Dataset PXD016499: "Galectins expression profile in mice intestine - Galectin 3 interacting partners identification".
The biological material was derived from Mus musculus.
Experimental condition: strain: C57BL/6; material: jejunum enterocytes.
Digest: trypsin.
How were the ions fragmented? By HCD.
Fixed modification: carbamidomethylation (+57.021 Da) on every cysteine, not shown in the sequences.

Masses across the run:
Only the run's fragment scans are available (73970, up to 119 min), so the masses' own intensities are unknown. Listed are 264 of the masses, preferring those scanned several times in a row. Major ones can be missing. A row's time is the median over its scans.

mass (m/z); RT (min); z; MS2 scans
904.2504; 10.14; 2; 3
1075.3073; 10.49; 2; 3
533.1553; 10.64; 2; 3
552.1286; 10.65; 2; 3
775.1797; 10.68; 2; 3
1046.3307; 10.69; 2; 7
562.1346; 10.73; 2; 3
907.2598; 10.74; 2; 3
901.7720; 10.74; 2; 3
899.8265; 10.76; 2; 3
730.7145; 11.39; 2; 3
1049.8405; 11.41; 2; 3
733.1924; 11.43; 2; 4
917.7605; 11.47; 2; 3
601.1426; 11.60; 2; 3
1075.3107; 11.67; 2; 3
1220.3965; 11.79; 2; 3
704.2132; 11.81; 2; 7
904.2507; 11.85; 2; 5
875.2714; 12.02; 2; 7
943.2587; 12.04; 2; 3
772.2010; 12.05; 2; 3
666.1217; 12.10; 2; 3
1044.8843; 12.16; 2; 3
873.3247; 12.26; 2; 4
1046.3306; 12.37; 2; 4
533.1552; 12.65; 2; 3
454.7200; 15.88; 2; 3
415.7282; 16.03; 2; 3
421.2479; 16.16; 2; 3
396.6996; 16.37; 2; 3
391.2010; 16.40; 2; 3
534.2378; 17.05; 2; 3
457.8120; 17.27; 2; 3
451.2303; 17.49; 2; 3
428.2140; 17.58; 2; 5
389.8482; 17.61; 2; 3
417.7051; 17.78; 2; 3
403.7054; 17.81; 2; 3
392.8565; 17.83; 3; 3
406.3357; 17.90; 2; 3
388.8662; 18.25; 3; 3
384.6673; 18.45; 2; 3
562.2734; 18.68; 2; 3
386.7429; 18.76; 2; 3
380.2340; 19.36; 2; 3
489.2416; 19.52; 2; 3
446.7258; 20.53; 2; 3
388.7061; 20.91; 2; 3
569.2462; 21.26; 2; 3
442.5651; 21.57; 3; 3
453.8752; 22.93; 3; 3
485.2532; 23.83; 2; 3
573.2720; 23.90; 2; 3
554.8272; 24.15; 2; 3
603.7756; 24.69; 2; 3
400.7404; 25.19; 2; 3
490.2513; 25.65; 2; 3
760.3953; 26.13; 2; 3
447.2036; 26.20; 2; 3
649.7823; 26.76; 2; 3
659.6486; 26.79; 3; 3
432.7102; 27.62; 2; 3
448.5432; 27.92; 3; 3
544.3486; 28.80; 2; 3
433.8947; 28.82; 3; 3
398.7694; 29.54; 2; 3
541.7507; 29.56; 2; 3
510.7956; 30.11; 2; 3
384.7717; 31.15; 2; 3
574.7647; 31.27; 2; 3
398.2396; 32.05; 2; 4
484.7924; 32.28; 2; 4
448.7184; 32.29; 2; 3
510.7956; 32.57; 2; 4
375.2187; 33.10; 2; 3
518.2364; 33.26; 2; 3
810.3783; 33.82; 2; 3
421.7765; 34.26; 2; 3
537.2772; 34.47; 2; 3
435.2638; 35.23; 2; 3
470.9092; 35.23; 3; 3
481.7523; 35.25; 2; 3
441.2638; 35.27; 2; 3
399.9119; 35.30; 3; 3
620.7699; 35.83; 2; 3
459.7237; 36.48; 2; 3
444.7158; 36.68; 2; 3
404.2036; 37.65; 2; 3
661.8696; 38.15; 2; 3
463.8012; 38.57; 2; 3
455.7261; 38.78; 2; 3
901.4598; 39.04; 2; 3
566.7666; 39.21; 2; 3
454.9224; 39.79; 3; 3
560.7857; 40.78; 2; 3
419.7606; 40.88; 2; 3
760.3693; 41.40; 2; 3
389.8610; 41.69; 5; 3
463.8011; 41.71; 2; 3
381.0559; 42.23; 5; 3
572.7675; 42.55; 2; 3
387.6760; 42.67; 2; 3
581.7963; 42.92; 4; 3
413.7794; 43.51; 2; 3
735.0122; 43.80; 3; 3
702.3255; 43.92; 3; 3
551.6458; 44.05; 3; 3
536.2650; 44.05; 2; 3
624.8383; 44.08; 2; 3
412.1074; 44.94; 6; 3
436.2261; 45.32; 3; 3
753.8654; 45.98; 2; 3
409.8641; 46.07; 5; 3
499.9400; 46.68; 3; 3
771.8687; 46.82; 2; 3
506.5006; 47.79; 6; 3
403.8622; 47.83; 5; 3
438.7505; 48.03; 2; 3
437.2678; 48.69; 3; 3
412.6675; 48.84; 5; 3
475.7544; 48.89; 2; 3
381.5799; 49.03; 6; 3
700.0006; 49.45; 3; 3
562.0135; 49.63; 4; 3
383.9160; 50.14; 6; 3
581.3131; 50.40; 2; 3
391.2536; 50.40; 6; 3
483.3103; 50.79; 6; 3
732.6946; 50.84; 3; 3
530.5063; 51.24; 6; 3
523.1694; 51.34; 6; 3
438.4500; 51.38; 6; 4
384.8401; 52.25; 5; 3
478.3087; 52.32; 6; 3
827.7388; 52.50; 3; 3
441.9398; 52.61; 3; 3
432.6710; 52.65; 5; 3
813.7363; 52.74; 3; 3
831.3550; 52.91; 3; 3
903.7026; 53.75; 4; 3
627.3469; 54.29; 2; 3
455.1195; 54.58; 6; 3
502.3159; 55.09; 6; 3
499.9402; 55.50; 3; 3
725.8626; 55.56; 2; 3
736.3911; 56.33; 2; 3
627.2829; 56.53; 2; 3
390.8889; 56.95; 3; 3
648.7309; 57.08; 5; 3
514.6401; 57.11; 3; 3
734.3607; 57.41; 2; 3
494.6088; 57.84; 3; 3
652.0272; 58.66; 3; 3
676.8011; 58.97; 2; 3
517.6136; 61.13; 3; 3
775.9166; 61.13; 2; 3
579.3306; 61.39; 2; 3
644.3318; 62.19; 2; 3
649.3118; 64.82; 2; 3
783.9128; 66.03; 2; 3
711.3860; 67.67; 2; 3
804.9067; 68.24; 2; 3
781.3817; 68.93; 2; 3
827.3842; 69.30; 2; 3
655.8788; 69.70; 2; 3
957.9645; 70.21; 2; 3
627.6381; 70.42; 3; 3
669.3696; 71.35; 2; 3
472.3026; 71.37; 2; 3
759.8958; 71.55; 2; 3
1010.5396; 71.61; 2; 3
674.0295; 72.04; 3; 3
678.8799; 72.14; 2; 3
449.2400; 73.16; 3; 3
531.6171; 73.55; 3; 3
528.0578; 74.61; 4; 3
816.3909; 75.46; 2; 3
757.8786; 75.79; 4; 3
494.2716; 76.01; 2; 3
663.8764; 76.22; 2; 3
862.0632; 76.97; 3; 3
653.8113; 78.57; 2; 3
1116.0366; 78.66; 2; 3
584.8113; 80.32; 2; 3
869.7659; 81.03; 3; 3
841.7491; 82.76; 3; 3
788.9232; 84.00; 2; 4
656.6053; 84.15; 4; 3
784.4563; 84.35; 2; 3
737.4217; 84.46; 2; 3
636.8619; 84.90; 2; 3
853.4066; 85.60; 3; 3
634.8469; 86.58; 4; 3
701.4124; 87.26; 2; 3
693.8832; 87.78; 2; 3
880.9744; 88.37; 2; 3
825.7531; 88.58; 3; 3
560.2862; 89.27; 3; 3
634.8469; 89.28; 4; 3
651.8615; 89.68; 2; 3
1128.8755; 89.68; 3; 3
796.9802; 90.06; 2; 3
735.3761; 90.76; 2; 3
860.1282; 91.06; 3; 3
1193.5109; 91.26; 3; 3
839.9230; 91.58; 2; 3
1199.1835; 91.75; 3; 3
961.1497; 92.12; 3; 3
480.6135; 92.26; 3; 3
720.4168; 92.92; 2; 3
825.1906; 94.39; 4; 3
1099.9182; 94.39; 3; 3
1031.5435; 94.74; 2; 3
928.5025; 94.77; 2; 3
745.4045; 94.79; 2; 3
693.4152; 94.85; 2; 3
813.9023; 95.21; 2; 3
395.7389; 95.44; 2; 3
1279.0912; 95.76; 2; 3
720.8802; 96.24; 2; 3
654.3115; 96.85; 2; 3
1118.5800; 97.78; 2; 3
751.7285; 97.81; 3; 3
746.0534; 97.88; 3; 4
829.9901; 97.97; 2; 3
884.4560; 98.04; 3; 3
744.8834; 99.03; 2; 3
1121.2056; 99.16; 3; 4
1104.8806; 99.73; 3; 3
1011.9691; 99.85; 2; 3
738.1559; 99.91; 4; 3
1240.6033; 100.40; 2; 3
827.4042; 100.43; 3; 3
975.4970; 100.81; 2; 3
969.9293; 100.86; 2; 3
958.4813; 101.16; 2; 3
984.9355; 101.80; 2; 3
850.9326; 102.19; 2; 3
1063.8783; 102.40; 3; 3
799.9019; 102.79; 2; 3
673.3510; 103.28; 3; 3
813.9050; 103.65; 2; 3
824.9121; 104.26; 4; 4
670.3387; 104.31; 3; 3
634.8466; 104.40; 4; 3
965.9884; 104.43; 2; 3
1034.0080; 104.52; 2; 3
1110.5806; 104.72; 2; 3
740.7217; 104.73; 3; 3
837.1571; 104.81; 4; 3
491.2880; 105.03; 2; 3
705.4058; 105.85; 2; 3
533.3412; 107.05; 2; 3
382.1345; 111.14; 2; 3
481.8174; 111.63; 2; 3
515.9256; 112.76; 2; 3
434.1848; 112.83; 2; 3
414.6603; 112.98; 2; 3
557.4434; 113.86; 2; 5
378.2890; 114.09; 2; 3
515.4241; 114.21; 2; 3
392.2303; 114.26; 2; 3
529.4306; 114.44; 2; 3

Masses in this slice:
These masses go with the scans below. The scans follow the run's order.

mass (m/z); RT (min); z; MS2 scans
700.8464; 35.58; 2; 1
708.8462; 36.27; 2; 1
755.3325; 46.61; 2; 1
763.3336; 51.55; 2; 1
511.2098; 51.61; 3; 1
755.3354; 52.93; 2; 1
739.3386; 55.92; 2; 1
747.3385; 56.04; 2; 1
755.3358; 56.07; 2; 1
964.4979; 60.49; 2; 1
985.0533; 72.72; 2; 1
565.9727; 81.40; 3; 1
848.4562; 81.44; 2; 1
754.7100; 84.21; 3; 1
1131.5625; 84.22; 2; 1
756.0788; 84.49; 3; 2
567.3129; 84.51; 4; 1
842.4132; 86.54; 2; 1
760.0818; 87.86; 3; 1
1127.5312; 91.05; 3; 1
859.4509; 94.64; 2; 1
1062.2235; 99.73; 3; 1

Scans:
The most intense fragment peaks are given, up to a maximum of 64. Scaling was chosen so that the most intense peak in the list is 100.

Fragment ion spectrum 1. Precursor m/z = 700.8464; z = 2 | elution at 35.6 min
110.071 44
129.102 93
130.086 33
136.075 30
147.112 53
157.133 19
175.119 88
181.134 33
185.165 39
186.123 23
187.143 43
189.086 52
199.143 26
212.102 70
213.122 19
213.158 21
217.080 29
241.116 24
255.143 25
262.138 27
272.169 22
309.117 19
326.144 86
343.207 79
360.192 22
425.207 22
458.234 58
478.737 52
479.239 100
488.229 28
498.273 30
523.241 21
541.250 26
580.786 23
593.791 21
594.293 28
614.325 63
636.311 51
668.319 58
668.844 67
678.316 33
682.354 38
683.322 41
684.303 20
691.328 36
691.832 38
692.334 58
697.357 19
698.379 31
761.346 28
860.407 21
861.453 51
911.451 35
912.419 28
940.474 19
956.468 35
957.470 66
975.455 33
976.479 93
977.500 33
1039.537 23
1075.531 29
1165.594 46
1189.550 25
Suggested sequence: [Delta:H(2)C(2)]-ANNVDYTVHSVR
Estimated confidence: 80%
Fragment ions: 110.071 is Imm-H, 136.075 is Imm-Y, 175.119 is y1+, 212.102 is b2+, 309.117 is b3-NH3+, 326.144 is b3+, 343.207 is y3-H2O+, 425.207 is b4+, 498.273 is y4+, 691.832 is prec-H2O++, 692.334 is prec-NH3++, 698.379 is y6+, 861.453 is y7+, 976.479 is y8+, 1075.531 is y9+

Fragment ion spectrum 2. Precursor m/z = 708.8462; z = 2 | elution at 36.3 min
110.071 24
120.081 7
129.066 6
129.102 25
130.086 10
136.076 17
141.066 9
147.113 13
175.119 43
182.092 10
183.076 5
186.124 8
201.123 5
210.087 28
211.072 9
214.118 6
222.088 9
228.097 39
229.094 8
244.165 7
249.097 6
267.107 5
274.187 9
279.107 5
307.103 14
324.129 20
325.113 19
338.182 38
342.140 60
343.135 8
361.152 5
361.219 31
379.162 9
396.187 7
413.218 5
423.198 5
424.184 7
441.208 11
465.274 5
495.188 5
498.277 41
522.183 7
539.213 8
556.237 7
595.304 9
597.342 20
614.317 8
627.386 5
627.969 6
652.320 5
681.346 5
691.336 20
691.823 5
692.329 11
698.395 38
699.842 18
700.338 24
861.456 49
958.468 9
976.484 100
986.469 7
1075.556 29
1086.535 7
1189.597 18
Suggested sequence: [Acetyl]-ANNVDYTVHSVR
Estimated confidence: 30%
Fragment ions: 110.071 is Imm-H, 136.076 is Imm-Y, 175.119 is y1+, 186.124 is internal-NV-CO, 201.123 is internal-TV, 210.087 is b2-H2O+, 211.072 is b2-NH3+, 214.118 is internal-NV, 228.097 is b2+, 229.094 is internal-NN, 274.187 is y2+, 324.129 is b3-H2O+, 325.113 is b3-NH3+, 338.182 is internal-TVH, 342.140 is b3+, 361.219 is y3+, 423.198 is b4-H2O+, 424.184 is b4-NH3+, 441.208 is b4+, 498.277 is y4+, 539.213 is b5-NH3+, 556.237 is b5+, 595.304 is y10++, 597.342 is y5+, 652.320 is y11++, 698.395 is y6+, 699.842 is prec-H2O++, 700.338 is prec-NH3++, 861.456 is y7+, 958.468 is y8-H2O+, 976.484 is y8+, 1075.556 is y9+, 1189.597 is y10+

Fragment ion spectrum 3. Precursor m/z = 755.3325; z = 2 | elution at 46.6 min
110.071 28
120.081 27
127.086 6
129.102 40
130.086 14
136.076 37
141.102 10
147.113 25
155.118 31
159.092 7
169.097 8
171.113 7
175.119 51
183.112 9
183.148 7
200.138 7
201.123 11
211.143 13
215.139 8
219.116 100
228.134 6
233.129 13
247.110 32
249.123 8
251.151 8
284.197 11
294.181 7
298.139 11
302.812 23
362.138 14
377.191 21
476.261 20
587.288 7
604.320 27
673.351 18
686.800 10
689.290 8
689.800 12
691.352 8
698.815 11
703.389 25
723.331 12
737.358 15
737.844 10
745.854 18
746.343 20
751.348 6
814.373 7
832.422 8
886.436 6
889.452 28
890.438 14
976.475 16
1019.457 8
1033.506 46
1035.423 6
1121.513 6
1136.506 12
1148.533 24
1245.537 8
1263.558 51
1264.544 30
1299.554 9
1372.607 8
Suggested sequence: M[Oxidation]VDDGSGEVQVW[Oxidation]R
Estimated confidence: 90%
Fragment ions: 159.092 is Imm-W, 175.119 is y1+, 183.112 is b2-CH4SO+, 200.138 is internal-VQ-CO, 219.116 is a2+, 228.134 is internal-VQ, 247.110 is b2+, 298.139 is b3-CH4SO+, 362.138 is b3+, 377.191 is y2+, 476.261 is y3+, 587.288 is y4-NH3+, 604.320 is y4+, 703.389 is y5+, 723.331 is prec-CH4SO++, 889.452 is y7+, 976.475 is y8+, 1033.506 is y9+, 1148.533 is y10+, 1245.537 is y11-H2O+, 1263.558 is y11+

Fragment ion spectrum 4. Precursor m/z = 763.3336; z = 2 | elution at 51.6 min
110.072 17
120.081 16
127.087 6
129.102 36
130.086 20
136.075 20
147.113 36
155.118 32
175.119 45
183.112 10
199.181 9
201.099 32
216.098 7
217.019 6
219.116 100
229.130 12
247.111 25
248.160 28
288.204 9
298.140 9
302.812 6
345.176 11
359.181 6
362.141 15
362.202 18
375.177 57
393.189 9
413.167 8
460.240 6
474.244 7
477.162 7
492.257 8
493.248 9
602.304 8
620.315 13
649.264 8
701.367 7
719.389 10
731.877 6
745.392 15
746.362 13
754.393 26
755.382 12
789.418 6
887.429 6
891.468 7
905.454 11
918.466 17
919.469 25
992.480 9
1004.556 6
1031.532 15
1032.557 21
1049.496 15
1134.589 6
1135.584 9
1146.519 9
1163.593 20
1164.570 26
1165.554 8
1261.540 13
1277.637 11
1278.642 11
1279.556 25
Compared with scan 3, the neutral mass is about 16.00 Da heavier. Recurring here: scan 3's b2+, b3+ and y1+. Shifted by that mass: scan 3's y2+ to 393.189, y3+ to 492.257, y4+ to 620.315, y5+ to 719.389, y7+ to 905.454.
Suggested sequence: M[Oxidation]VDDGSGEVQVW[Dioxidation]R
Estimated confidence: 90%
Fragment ions: 175.119 is y1+, 183.112 is b2-CH4SO+, 219.116 is a2+, 247.111 is b2+, 298.140 is b3-CH4SO+, 362.141 is b3+, 375.177 is y2-H2O+, 393.189 is y2+, 413.167 is b4-CH4SO+, 474.244 is y3-H2O+, 477.162 is b4+, 492.257 is y3+, 602.304 is y4-H2O+, 620.315 is y4+, 719.389 is y5+, 887.429 is y7-H2O+, 905.454 is y7+, 992.480 is y8+, 1049.496 is y9+, 1146.519 is y10-H2O+, 1261.540 is y11-H2O+, 1279.556 is y11+

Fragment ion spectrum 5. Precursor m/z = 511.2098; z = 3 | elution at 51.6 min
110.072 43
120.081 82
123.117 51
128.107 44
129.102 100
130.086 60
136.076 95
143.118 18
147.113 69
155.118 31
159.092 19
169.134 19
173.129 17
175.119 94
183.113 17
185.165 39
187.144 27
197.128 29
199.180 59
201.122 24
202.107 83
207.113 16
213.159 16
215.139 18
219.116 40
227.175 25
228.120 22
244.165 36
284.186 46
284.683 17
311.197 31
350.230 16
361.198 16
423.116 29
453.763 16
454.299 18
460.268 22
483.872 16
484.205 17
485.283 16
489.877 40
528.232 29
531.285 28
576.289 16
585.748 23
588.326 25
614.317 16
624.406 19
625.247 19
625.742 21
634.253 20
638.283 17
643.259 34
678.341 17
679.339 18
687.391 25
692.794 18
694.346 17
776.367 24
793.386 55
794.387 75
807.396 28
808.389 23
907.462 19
Suggested sequence: M[Oxidation]VDDGSGEVQVWR + a calcium ion in place of two protons (+37.947 Da) (site open)
Estimated confidence: 90%
Fragment ions: 159.092 is Imm-W, 175.119 is y1+, 183.113 is b2-CH4SO+, 219.116 is a2+, 361.198 is y2+, 460.268 is y3+, 489.877 is prec-CH4SO+++, 528.232 is y9++, 585.748 is y10++, 588.326 is y4+, 634.253 is y11-H2O++, 643.259 is y11++, 687.391 is y5+, 692.794 is y12++

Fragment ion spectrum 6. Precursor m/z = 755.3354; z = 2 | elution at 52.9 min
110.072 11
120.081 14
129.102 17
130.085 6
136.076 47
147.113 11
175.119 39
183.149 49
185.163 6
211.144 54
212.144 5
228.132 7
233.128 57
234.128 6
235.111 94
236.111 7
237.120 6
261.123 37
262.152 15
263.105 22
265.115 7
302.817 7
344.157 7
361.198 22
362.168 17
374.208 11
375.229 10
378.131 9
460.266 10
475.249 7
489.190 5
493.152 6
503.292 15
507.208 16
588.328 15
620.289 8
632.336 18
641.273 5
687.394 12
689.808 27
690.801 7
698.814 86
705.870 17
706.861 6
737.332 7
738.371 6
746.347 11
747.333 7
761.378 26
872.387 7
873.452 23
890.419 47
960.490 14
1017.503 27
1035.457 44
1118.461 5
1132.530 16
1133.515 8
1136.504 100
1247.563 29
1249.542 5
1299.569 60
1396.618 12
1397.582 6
Against scan 5, the neutral mass is about 21.95 Da lighter. Recurring here: scan 5's y1+, y2+, y3+, y4+ and y5+.
Suggested sequence: M[Dioxidation]VDDGSGEVQVWR
Estimated confidence: 80%
Fragment ions: 175.119 is y1+, 235.111 is a2+, 263.105 is b2+, 361.198 is y2+, 378.131 is b3+, 460.266 is y3+, 493.152 is b4+, 588.328 is y4+, 687.394 is y5+, 873.452 is y7+, 960.490 is y8+, 1017.503 is y9+, 1132.530 is y10+, 1247.563 is y11+

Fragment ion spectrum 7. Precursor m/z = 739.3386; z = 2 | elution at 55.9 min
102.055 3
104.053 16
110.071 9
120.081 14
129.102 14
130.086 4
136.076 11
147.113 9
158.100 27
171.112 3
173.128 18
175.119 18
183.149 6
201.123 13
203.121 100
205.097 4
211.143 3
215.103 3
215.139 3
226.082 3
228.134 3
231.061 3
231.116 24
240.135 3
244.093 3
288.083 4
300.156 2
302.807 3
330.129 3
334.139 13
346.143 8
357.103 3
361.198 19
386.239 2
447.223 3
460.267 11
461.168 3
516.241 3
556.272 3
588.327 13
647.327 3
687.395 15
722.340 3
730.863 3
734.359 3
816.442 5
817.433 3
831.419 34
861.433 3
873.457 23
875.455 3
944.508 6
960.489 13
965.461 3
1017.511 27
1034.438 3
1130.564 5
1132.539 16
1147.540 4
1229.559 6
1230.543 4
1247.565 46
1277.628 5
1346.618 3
Against scan 5, this peptide measures about 53.94 Da lighter. Shared peaks include scan 5's y1+, y2+, y3+, y4+ and y5+.
Suggested sequence: MVDDGSGEVQVWR
Estimated confidence: 99%
Fragment ions: 102.055 is Imm-E, 104.053 is Imm-M, 175.119 is y1+, 203.121 is a2+, 215.103 is internal-VD, 228.134 is internal-VQ, 231.061 is internal-DD, 231.116 is b2+, 288.083 is internal-DDG, 330.129 is internal-VDD, 346.143 is b3+, 361.198 is y2+, 460.267 is y3+, 461.168 is b4+, 588.327 is y4+, 687.395 is y5+, 816.442 is y6+, 873.457 is y7+, 960.489 is y8+, 1017.511 is y9+, 1132.539 is y10+, 1229.559 is y11-H2O+, 1230.543 is y11-NH3+, 1247.565 is y11+
Probably mixed in: TVFGELPSGGGTVEK, charge 2, m/z 739.38; its peaks: 147.113 is y1+, 201.123 is b2+, 831.419 is b8+, 944.508 is y10+, 1130.564 is y12+, 1277.628 is y13+

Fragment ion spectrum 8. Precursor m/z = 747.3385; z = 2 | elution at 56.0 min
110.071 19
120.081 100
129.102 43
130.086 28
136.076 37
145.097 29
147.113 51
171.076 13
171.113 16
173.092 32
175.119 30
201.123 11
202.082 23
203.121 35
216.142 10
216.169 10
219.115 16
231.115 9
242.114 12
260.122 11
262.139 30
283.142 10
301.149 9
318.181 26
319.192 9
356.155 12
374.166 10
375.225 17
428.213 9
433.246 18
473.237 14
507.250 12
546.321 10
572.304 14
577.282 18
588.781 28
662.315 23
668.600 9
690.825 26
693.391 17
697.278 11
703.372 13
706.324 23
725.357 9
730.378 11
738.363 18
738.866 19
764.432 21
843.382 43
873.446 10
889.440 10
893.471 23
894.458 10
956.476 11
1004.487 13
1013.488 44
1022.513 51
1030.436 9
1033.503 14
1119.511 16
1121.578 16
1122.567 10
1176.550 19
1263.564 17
Suggested sequence: MVDDGSGEVQVW[Oxidation]R
Estimated confidence: 35%
Fragment ions: 175.119 is y1+, 203.121 is a2+, 231.115 is b2+, 889.440 is y7+, 1033.503 is y9+, 1263.564 is y11+

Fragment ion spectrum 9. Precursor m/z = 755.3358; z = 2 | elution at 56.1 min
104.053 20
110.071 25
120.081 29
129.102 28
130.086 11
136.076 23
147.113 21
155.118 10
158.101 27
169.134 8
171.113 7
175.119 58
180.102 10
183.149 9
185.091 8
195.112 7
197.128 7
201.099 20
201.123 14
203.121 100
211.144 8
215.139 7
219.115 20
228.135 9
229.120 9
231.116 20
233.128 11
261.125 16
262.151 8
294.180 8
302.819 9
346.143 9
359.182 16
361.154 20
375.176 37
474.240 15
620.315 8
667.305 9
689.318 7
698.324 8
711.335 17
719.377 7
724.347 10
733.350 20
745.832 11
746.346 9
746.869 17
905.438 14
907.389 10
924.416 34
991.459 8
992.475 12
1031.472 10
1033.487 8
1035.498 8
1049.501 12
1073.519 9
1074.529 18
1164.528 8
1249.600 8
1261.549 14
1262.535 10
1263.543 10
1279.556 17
Relative to scan 4, the neutral mass is about 16.00 Da lighter. Shared peaks include that scan's y1+, y4+, y5+, y8+, y9+ and y11+. Moved by the same mass: scan 4's b2+ to 231.116, b3+ to 346.143.
Suggested sequence: MVDDGSGEVQVW[Dioxidation]R
Estimated confidence: 85%
Fragment ions: 104.053 is Imm-M, 175.119 is y1+, 203.121 is a2+, 231.116 is b2+, 346.143 is b3+, 375.176 is y2-H2O+, 620.315 is y4+, 719.377 is y5+, 992.475 is y8+, 1049.501 is y9+, 1164.528 is y10+, 1261.549 is y11-H2O+, 1262.535 is y11-NH3+, 1263.543 is y11-NH3+ M+1, 1279.556 is y11+

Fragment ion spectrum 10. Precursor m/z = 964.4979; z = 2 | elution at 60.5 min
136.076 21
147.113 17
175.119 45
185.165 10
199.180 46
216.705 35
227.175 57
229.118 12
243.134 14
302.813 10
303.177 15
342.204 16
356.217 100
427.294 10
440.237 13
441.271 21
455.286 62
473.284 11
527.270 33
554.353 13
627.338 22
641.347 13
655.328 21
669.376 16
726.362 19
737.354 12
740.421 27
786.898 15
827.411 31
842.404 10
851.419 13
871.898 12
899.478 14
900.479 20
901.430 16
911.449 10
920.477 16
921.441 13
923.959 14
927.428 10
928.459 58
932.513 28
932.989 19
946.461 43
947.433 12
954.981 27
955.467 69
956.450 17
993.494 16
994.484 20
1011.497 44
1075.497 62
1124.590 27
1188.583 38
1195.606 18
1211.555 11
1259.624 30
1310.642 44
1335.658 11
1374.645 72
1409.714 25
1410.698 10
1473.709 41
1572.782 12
Suggested sequence: IIEVVDAIM[Oxidation]TTAQSHQR
Estimated confidence: 99%
Fragment ions: 175.119 is y1+, 199.180 is a2+, 227.175 is b2+, 229.118 is internal-EV, 243.134 is internal-IE, 303.177 is y2+, 342.204 is internal-IEV, 356.217 is b3+, 427.294 is a4+, 440.237 is y3+, 441.271 is internal-IEVV, 455.286 is b4+, 527.270 is y4+, 554.353 is b5+, 655.328 is y5+, 669.376 is b6+, 726.362 is y6+, 737.354 is y13++, 740.421 is b7+, 786.898 is y14++, 827.411 is y7+, 842.404 is y15-H2O++, 851.419 is y15++, 928.459 is y8+, 1011.497 is y9-CH4SO+, 1075.497 is y9+, 1188.583 is y10+, 1259.624 is y11+, 1310.642 is y12-CH4SO+, 1374.645 is y12+, 1409.714 is y13-CH4SO+, 1473.709 is y13+, 1572.782 is y14+

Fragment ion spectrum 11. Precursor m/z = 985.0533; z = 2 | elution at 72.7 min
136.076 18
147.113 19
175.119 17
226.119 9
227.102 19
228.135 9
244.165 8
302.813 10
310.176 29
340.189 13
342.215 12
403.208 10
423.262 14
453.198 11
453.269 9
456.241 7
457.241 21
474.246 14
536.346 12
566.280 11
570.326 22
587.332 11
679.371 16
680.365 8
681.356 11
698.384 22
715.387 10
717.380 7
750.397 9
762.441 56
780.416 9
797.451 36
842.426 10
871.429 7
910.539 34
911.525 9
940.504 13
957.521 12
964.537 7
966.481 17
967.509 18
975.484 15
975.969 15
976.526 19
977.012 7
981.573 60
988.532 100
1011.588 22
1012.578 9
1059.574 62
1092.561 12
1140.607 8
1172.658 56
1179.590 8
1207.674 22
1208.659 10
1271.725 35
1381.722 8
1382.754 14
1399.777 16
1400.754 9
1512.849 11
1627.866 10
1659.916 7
Suggested sequence: KNVDLQVLAPEPELLYK
Estimated confidence: 99%
Fragment ions: 136.076 is Imm-Y, 147.113 is y1+, 226.119 is b2-NH3+, 227.102 is internal-PE, 228.135 is internal-QV, 310.176 is y2+, 340.189 is internal-PEL, 342.215 is b3+, 423.262 is y3+, 453.198 is internal-PEPE, 453.269 is internal-PELL, 457.241 is b4+, 536.346 is y4+, 566.280 is internal-PEPEL, 570.326 is b5+, 679.371 is internal-PEPELL, 680.365 is b6-H2O+, 681.356 is b6-NH3+, 698.384 is b6+, 717.380 is b13++, 762.441 is y6+, 780.416 is b7-NH3+, 797.451 is b7+, 910.539 is b8+, 964.537 is b9-NH3+, 976.526 is prec-NH3++, 981.573 is b9+, 988.532 is y8+, 1059.574 is y9+, 1172.658 is y10+, 1207.674 is b11+, 1271.725 is y11+, 1382.754 is y12-NH3+, 1399.777 is y12+, 1512.849 is y13+, 1659.916 is b15+

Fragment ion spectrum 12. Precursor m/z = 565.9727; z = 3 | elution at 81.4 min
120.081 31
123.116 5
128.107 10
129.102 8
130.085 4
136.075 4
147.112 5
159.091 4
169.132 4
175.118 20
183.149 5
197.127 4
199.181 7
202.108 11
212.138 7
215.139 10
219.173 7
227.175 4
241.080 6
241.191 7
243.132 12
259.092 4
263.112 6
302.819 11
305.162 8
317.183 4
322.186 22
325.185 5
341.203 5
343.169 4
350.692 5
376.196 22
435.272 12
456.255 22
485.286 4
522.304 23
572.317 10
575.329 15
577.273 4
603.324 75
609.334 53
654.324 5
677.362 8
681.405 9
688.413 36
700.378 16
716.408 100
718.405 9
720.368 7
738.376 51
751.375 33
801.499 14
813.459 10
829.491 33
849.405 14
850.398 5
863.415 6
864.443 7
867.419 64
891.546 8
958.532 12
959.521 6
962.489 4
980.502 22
Suggested sequence: RGELFLLEESSIFR
Estimated confidence: 99%
Fragment ions: 120.081 is Imm-F, 175.118 is y1+, 199.181 is internal-LL-CO, 215.139 is internal-EL-CO, 227.175 is internal-LL, 241.080 is internal-EE-H2O, 243.132 is internal-EL, 259.092 is internal-EE, 305.162 is y2-NH3+, 322.186 is y2+, 343.169 is b3+, 435.272 is y3+, 456.255 is b4+, 522.304 is y4+, 575.329 is a5+, 603.324 is b5+, 609.334 is y5+, 688.413 is a6+, 716.408 is b6+, 720.368 is y6-H2O+, 738.376 is y6+, 801.499 is a7+, 829.491 is b7+, 849.405 is y7-H2O+, 850.398 is y7-NH3+, 867.419 is y7+, 958.532 is b8+, 962.489 is y8-H2O+, 980.502 is y8+

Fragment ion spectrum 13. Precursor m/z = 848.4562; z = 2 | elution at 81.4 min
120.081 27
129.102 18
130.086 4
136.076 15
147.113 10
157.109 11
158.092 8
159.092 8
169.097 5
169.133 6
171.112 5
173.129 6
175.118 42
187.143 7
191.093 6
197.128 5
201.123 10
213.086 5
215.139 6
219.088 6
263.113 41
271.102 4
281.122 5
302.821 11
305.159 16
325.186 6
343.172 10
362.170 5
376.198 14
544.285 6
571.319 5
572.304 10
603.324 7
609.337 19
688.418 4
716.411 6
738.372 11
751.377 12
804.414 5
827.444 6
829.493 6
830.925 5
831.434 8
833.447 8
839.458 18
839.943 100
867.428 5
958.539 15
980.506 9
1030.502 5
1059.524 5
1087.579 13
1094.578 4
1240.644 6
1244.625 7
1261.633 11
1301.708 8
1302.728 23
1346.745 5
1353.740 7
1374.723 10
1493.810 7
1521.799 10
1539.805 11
Same neutral mass as scan 12, at another charge and at about the same time. Recurring here: that scan's b6+, b7+, b8+, y1+, y5+, y6+, y7+ and y8+.
Suggested sequence: RGELFLLEESSIFR
Estimated confidence: 99%
Fragment ions: 120.081 is Imm-F, 157.109 is y1-H2O+, 158.092 is y1-NH3+, 173.129 is internal-SI-CO, 175.118 is y1+, 201.123 is internal-SI, 305.159 is y2-NH3+, 343.172 is b3+, 544.285 is b9++, 603.324 is b5+, 609.337 is y5+, 688.418 is a6+, 716.411 is b6+, 738.372 is y6+, 829.493 is b7+, 839.458 is prec-H2O++, 839.943 is prec-NH3++, 867.428 is y7+, 958.539 is b8+, 980.506 is y8+, 1087.579 is b9+, 1240.644 is y10+, 1244.625 is b11-NH3+, 1261.633 is b11+, 1353.740 is y11+, 1374.723 is b12+, 1521.799 is b13+, 1539.805 is y13+

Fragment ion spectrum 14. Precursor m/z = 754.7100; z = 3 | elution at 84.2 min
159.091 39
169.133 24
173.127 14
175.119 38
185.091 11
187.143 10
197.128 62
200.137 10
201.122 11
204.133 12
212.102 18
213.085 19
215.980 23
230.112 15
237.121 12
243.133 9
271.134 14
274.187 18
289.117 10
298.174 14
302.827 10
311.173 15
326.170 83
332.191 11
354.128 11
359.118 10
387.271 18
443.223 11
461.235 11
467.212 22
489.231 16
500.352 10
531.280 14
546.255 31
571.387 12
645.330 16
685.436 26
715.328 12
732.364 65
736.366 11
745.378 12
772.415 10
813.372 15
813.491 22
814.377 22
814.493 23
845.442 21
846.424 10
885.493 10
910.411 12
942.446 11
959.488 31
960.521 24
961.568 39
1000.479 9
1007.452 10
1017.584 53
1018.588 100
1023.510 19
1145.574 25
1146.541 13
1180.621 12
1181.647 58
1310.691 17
Suggested sequence: GATVAFLNDEVWNLSNAQQGK
Estimated confidence: 90%
Fragment ions: 159.091 is Imm-W, 204.133 is y2+, 212.102 is b3-H2O+, 230.112 is b3+, 311.173 is b4-H2O+, 332.191 is y3+, 359.118 is internal-NDE, 443.223 is y4-NH3+, 531.280 is y5+, 645.330 is y6+, 715.328 is y7-NH3+, 732.364 is y7+, 845.442 is y8+, 959.488 is y9+, 1000.479 is b10-H2O+, 1145.574 is y10+

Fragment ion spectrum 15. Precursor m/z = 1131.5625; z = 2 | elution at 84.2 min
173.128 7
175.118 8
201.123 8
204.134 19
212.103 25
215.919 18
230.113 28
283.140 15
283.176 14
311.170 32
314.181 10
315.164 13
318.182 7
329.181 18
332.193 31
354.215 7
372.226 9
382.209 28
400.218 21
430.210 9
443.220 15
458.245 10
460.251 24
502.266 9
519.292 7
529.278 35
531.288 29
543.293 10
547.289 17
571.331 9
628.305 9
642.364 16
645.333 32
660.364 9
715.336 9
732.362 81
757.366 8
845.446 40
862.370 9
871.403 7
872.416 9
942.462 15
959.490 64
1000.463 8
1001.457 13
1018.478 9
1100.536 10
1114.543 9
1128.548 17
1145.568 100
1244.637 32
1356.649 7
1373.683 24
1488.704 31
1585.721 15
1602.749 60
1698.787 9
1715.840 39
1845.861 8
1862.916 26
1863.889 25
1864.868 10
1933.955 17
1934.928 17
Same neutral mass as scan 14, in a different charge state and at about the same time. Recurring here: that scan's y2+, y3+, y5+, y6+, y7+, y8+, y9+ and y10+.
Suggested sequence: GATVAFLNDEVWNLSNAQQGK
Estimated confidence: 99%
Fragment ions: 173.128 is internal-TV-CO, 201.123 is internal-TV, 204.134 is y2+, 212.103 is b3-H2O+, 230.113 is b3+, 311.170 is b4-H2O+, 314.181 is y3-H2O+, 315.164 is y3-NH3+, 318.182 is internal-VAF, 329.181 is b4+, 332.193 is y3+, 372.226 is a5+, 382.209 is b5-H2O+, 400.218 is b5+, 443.220 is y4-NH3+, 460.251 is y4+, 519.292 is a6+, 529.278 is b6-H2O+, 531.288 is y5+, 547.289 is b6+, 628.305 is y6-NH3+, 642.364 is b7-H2O+, 645.333 is y6+, 660.364 is b7+, 715.336 is y7-NH3+, 732.362 is y7+, 845.446 is y8+, 872.416 is b9-NH3+, 942.462 is y9-NH3+, 959.490 is y9+, 1000.463 is b10-H2O+, 1001.457 is b10-NH3+, 1018.478 is b10+, 1128.548 is y10-NH3+, 1145.568 is y10+, 1244.637 is y11+, 1356.649 is y12-NH3+, 1373.683 is y12+, 1488.704 is y13+, 1585.721 is y14-NH3+, 1602.749 is y14+, 1715.840 is y15+, 1845.861 is y16-NH3+, 1862.916 is y16+

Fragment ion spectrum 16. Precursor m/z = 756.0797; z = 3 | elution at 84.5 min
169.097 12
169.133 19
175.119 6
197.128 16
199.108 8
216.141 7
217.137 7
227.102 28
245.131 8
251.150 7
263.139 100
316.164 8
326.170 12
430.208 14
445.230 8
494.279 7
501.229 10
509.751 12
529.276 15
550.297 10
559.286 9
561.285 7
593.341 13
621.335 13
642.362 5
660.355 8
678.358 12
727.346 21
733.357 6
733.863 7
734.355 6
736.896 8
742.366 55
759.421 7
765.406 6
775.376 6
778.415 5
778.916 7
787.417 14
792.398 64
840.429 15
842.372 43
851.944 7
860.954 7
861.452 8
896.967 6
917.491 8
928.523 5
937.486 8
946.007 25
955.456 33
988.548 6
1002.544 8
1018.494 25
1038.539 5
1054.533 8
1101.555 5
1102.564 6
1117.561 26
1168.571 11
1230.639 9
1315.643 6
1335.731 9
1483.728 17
Suggested sequence: GSLVHVKDTDIAVHTFLGIPF
Estimated confidence: 90%
Fragment ions: 245.131 is y2-H2O+, 263.139 is y2+, 494.279 is b5+, 593.341 is b6+, 736.896 is b14++, 778.415 is b15-H2O++, 778.916 is b15-NH3++, 787.417 is b15++, 851.944 is b16-H2O++, 860.954 is b16++, 861.452 is b16++ M+1, 917.491 is b17++, 937.486 is b18-NH3++, 946.007 is b18++, 1002.544 is b19++, 1335.731 is b13+

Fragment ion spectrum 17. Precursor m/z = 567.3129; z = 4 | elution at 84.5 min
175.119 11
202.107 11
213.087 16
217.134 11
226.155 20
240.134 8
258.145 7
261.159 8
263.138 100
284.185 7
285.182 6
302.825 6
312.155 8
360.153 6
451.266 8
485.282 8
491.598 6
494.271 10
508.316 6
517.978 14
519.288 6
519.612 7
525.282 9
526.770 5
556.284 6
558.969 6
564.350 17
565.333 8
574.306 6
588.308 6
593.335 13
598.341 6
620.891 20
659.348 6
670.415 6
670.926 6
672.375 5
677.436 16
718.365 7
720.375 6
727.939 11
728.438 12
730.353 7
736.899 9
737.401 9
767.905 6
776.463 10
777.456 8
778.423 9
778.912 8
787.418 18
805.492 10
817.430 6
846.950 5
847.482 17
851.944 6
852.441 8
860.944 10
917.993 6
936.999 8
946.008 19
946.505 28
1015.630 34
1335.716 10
The same neutral mass as scan 16, at another charge and at about the same time. Shared peaks include that scan's b5+, b6+, b13+, b14++, b15++, b16++, b18++ and y2+.
Suggested sequence: GSLVHVKDTDIAVHTFLGIPF
Estimated confidence: 99%
Fragment ions: 240.134 is b3-H2O+, 258.145 is b3+, 261.159 is internal-FL, 263.138 is y2+, 491.598 is b14+++, 494.271 is b5+, 525.282 is b15+++, 526.770 is b10++, 574.306 is b16+++, 593.335 is b6+, 736.899 is b14++, 737.401 is b14++ M+1, 778.912 is b15-NH3++, 787.418 is b15++, 851.944 is b16-H2O++, 852.441 is b16-NH3++, 860.944 is b16++, 936.999 is b18-H2O++, 946.008 is b18++, 946.505 is y17-H2O++, 1335.716 is b13+

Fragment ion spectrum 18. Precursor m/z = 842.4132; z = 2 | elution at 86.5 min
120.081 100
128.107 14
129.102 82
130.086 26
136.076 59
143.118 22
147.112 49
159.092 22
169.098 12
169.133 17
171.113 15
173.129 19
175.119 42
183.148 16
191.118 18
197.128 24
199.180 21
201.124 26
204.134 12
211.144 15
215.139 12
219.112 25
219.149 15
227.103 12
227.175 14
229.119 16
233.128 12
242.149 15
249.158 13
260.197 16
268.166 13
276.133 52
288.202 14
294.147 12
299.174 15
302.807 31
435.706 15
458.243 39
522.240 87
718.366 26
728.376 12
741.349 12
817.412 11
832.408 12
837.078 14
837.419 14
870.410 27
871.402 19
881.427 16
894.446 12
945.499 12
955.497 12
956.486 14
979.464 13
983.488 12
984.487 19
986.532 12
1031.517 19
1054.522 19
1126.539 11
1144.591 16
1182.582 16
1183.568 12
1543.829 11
Suggested sequence: unidentified
Part of the spectrum fits: RQDNVQELAQQAIHEFQETLK, charge 3, m/z 842.43; its peaks: 147.112 is y1+, 260.197 is y2+, 870.410 is b7+, 983.488 is b8+, 1031.517 is y8+, 1054.522 is b9+, 1182.582 is b10+

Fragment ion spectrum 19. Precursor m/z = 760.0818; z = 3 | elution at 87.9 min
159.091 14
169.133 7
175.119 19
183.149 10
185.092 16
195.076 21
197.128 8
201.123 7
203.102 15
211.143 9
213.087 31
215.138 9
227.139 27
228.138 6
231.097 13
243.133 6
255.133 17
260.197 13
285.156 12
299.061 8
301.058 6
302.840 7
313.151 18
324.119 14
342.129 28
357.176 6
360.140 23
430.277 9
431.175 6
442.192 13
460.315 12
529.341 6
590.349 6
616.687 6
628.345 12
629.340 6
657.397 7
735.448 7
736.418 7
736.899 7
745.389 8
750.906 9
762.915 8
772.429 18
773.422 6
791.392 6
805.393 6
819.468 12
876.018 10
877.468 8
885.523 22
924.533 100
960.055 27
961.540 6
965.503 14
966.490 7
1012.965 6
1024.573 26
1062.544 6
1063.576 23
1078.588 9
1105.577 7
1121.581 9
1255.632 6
Suggested sequence: [Acetyl]-STEAPLIIRPDSGNPLDTVLK
Estimated confidence: 35%
Fragment ions: 203.102 is a2+, 213.087 is b2-H2O+, 231.097 is b2+, 260.197 is y2+, 342.129 is b3-H2O+, 360.140 is b3+, 431.175 is b4+, 460.315 is y4+, 762.915 is y14++, 819.468 is y15++, 876.018 is y16++, 924.533 is y17++, 960.055 is y18++, 1024.573 is y19++, 1255.632 is y12+

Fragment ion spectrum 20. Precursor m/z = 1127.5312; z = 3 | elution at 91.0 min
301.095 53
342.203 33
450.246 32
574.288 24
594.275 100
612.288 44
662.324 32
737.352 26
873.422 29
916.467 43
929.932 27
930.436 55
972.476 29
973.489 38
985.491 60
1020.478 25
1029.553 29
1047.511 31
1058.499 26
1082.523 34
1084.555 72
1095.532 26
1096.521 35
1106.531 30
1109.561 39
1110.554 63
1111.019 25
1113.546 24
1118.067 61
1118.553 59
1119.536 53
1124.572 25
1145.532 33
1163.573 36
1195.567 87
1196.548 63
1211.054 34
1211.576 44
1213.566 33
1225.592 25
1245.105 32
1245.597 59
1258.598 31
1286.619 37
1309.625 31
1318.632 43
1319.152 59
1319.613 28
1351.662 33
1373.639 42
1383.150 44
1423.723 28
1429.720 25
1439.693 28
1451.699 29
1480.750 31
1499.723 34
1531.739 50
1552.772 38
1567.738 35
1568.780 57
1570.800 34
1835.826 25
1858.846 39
Suggested sequence: ASCPSLEFVGLM[Oxidation]TIGSFGHDLSQGPNPDFQR
Estimated confidence: 99%
Fragment ions: 301.095 is b3-H2O+, 450.246 is y3+, 574.288 is internal-PSLEF, 662.324 is y5+, 873.422 is y7+, 929.932 is y17++, 930.436 is y8+, 1058.499 is y9+, 1145.532 is y10+, 1195.567 is y22++, 1245.105 is y23++, 1245.597 is y23++ M+1, 1309.625 is y24-H2O++, 1318.632 is y24++, 1373.639 is y12+, 1383.150 is y25++, 1439.693 is y26++, 1531.739 is y28++, 1567.738 is y14+, 1858.846 is y17+

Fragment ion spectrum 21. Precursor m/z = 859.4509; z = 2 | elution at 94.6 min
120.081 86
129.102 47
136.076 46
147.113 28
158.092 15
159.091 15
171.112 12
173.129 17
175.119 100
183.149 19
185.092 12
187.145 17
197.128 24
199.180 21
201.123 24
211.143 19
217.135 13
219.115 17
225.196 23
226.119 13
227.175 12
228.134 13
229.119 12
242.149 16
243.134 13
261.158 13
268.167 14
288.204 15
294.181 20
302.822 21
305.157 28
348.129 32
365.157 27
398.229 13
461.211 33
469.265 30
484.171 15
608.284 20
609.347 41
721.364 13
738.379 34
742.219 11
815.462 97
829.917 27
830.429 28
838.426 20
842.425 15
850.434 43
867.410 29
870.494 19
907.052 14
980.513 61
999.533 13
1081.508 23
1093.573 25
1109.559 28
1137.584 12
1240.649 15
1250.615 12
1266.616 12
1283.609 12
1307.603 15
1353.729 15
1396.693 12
Compared with scan 13, this peptide measures about 21.99 Da heavier. Recurring here: that scan's y1+, y5+, y7+, y10+ and y11+. Moved by the same mass: that scan's b3+ to 365.157, b8+ to 980.513, b9+ to 1109.559, b11+ to 1283.609, b12+ to 1396.693.
Suggested sequence: RGELFLLEESSIFR, carrying a sodium ion in place of a proton (+21.982 Da) at an undetermined site
Estimated confidence: 90%
Fragment ions: 120.081 is Imm-F, 158.092 is y1-NH3+, 175.119 is y1+, 199.180 is internal-LL-CO, 201.123 is internal-SI, 227.175 is internal-LL, 243.134 is internal-LE, 261.158 is internal-LF, 305.157 is y2-NH3+, 348.129 is b3-NH3+, 365.157 is b3+, 461.211 is b4-NH3+, 608.284 is b5-NH3+, 609.347 is y5+, 721.364 is b6-NH3+, 738.379 is b6+, 850.434 is prec-H2O++, 867.410 is y7+, 980.513 is b8+, 1093.573 is y9+, 1109.559 is b9+, 1240.649 is y10+, 1266.616 is b11-NH3+, 1283.609 is b11+, 1353.729 is y11+, 1396.693 is b12+

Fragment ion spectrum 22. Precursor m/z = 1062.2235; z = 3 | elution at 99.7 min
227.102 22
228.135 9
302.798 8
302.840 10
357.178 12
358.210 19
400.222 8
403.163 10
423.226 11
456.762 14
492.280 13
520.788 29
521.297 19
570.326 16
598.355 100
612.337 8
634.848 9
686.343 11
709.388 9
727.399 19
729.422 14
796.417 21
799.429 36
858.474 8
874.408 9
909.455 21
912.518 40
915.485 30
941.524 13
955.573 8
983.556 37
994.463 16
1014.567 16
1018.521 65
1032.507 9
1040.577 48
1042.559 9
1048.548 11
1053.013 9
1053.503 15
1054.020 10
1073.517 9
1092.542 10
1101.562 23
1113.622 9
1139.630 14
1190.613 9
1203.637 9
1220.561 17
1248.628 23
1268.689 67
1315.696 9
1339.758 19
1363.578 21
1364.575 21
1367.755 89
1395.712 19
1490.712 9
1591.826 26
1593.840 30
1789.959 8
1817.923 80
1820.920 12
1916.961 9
Suggested sequence: REAESLLLAGVEVPEPVFFCTIEPPSVAK
Estimated confidence: 99%
Fragment ions: 227.102 is internal-PE, 228.135 is internal-AGV, 357.178 is internal-AGVE, 400.222 is b7++, 423.226 is internal-VPEP, 456.762 is b8++, 492.280 is b9++, 520.788 is b10++, 570.326 is b11++, 598.355 is y6+, 634.848 is b12++, 686.343 is b6+, 709.388 is y7-H2O+, 727.399 is y7+, 796.417 is y14++, 799.429 is b7+, 909.455 is y16++, 912.518 is b8+, 941.524 is y9+, 983.556 is b9+, 1040.577 is b10+, 1042.559 is b19++, 1092.542 is y20-H2O++, 1101.562 is y10+, 1139.630 is b11+, 1248.628 is y11+, 1268.689 is b12+, 1339.758 is a13+, 1367.755 is b13+, 1395.712 is y12+, 1591.826 is y14+, 1593.840 is b15+, 1789.959 is b17+, 1817.923 is y16+, 1916.961 is y17+

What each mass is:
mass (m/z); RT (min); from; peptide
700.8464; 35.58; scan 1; [Delta:H(2)C(2)]-ANNVDYTVHSVR (uncertain)
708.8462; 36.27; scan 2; [Acetyl]-ANNVDYTVHSVR (only a guess)
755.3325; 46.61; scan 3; M[Oxidation]VDDGSGEVQVW[Oxidation]R
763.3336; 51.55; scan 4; M[Oxidation]VDDGSGEVQVW[Dioxidation]R
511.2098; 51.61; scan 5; M[Oxidation]VDDGSGEVQVWR with a calcium ion in place of two protons (+37.947 Da) (unlocalised)
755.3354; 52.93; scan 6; M[Dioxidation]VDDGSGEVQVWR (uncertain)
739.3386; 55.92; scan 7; MVDDGSGEVQVWR
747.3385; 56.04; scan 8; MVDDGSGEVQVW[Oxidation]R (only a guess)
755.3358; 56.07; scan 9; MVDDGSGEVQVW[Dioxidation]R
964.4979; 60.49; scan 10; IIEVVDAIM[Oxidation]TTAQSHQR
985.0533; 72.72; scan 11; KNVDLQVLAPEPELLYK
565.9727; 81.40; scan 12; RGELFLLEESSIFR
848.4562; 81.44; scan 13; RGELFLLEESSIFR
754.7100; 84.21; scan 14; GATVAFLNDEVWNLSNAQQGK
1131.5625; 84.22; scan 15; GATVAFLNDEVWNLSNAQQGK
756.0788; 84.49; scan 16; GSLVHVKDTDIAVHTFLGIPF
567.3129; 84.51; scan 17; GSLVHVKDTDIAVHTFLGIPF
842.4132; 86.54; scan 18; no label
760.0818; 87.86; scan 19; [Acetyl]-STEAPLIIRPDSGNPLDTVLK (only a guess)
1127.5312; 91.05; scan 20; ASCPSLEFVGLM[Oxidation]TIGSFGHDLSQGPNPDFQR
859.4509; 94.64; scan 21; RGELFLLEESSIFR, carrying a sodium ion in place of a proton (+21.982 Da) at an undetermined site
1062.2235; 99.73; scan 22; REAESLLLAGVEVPEPVFFCTIEPPSVAK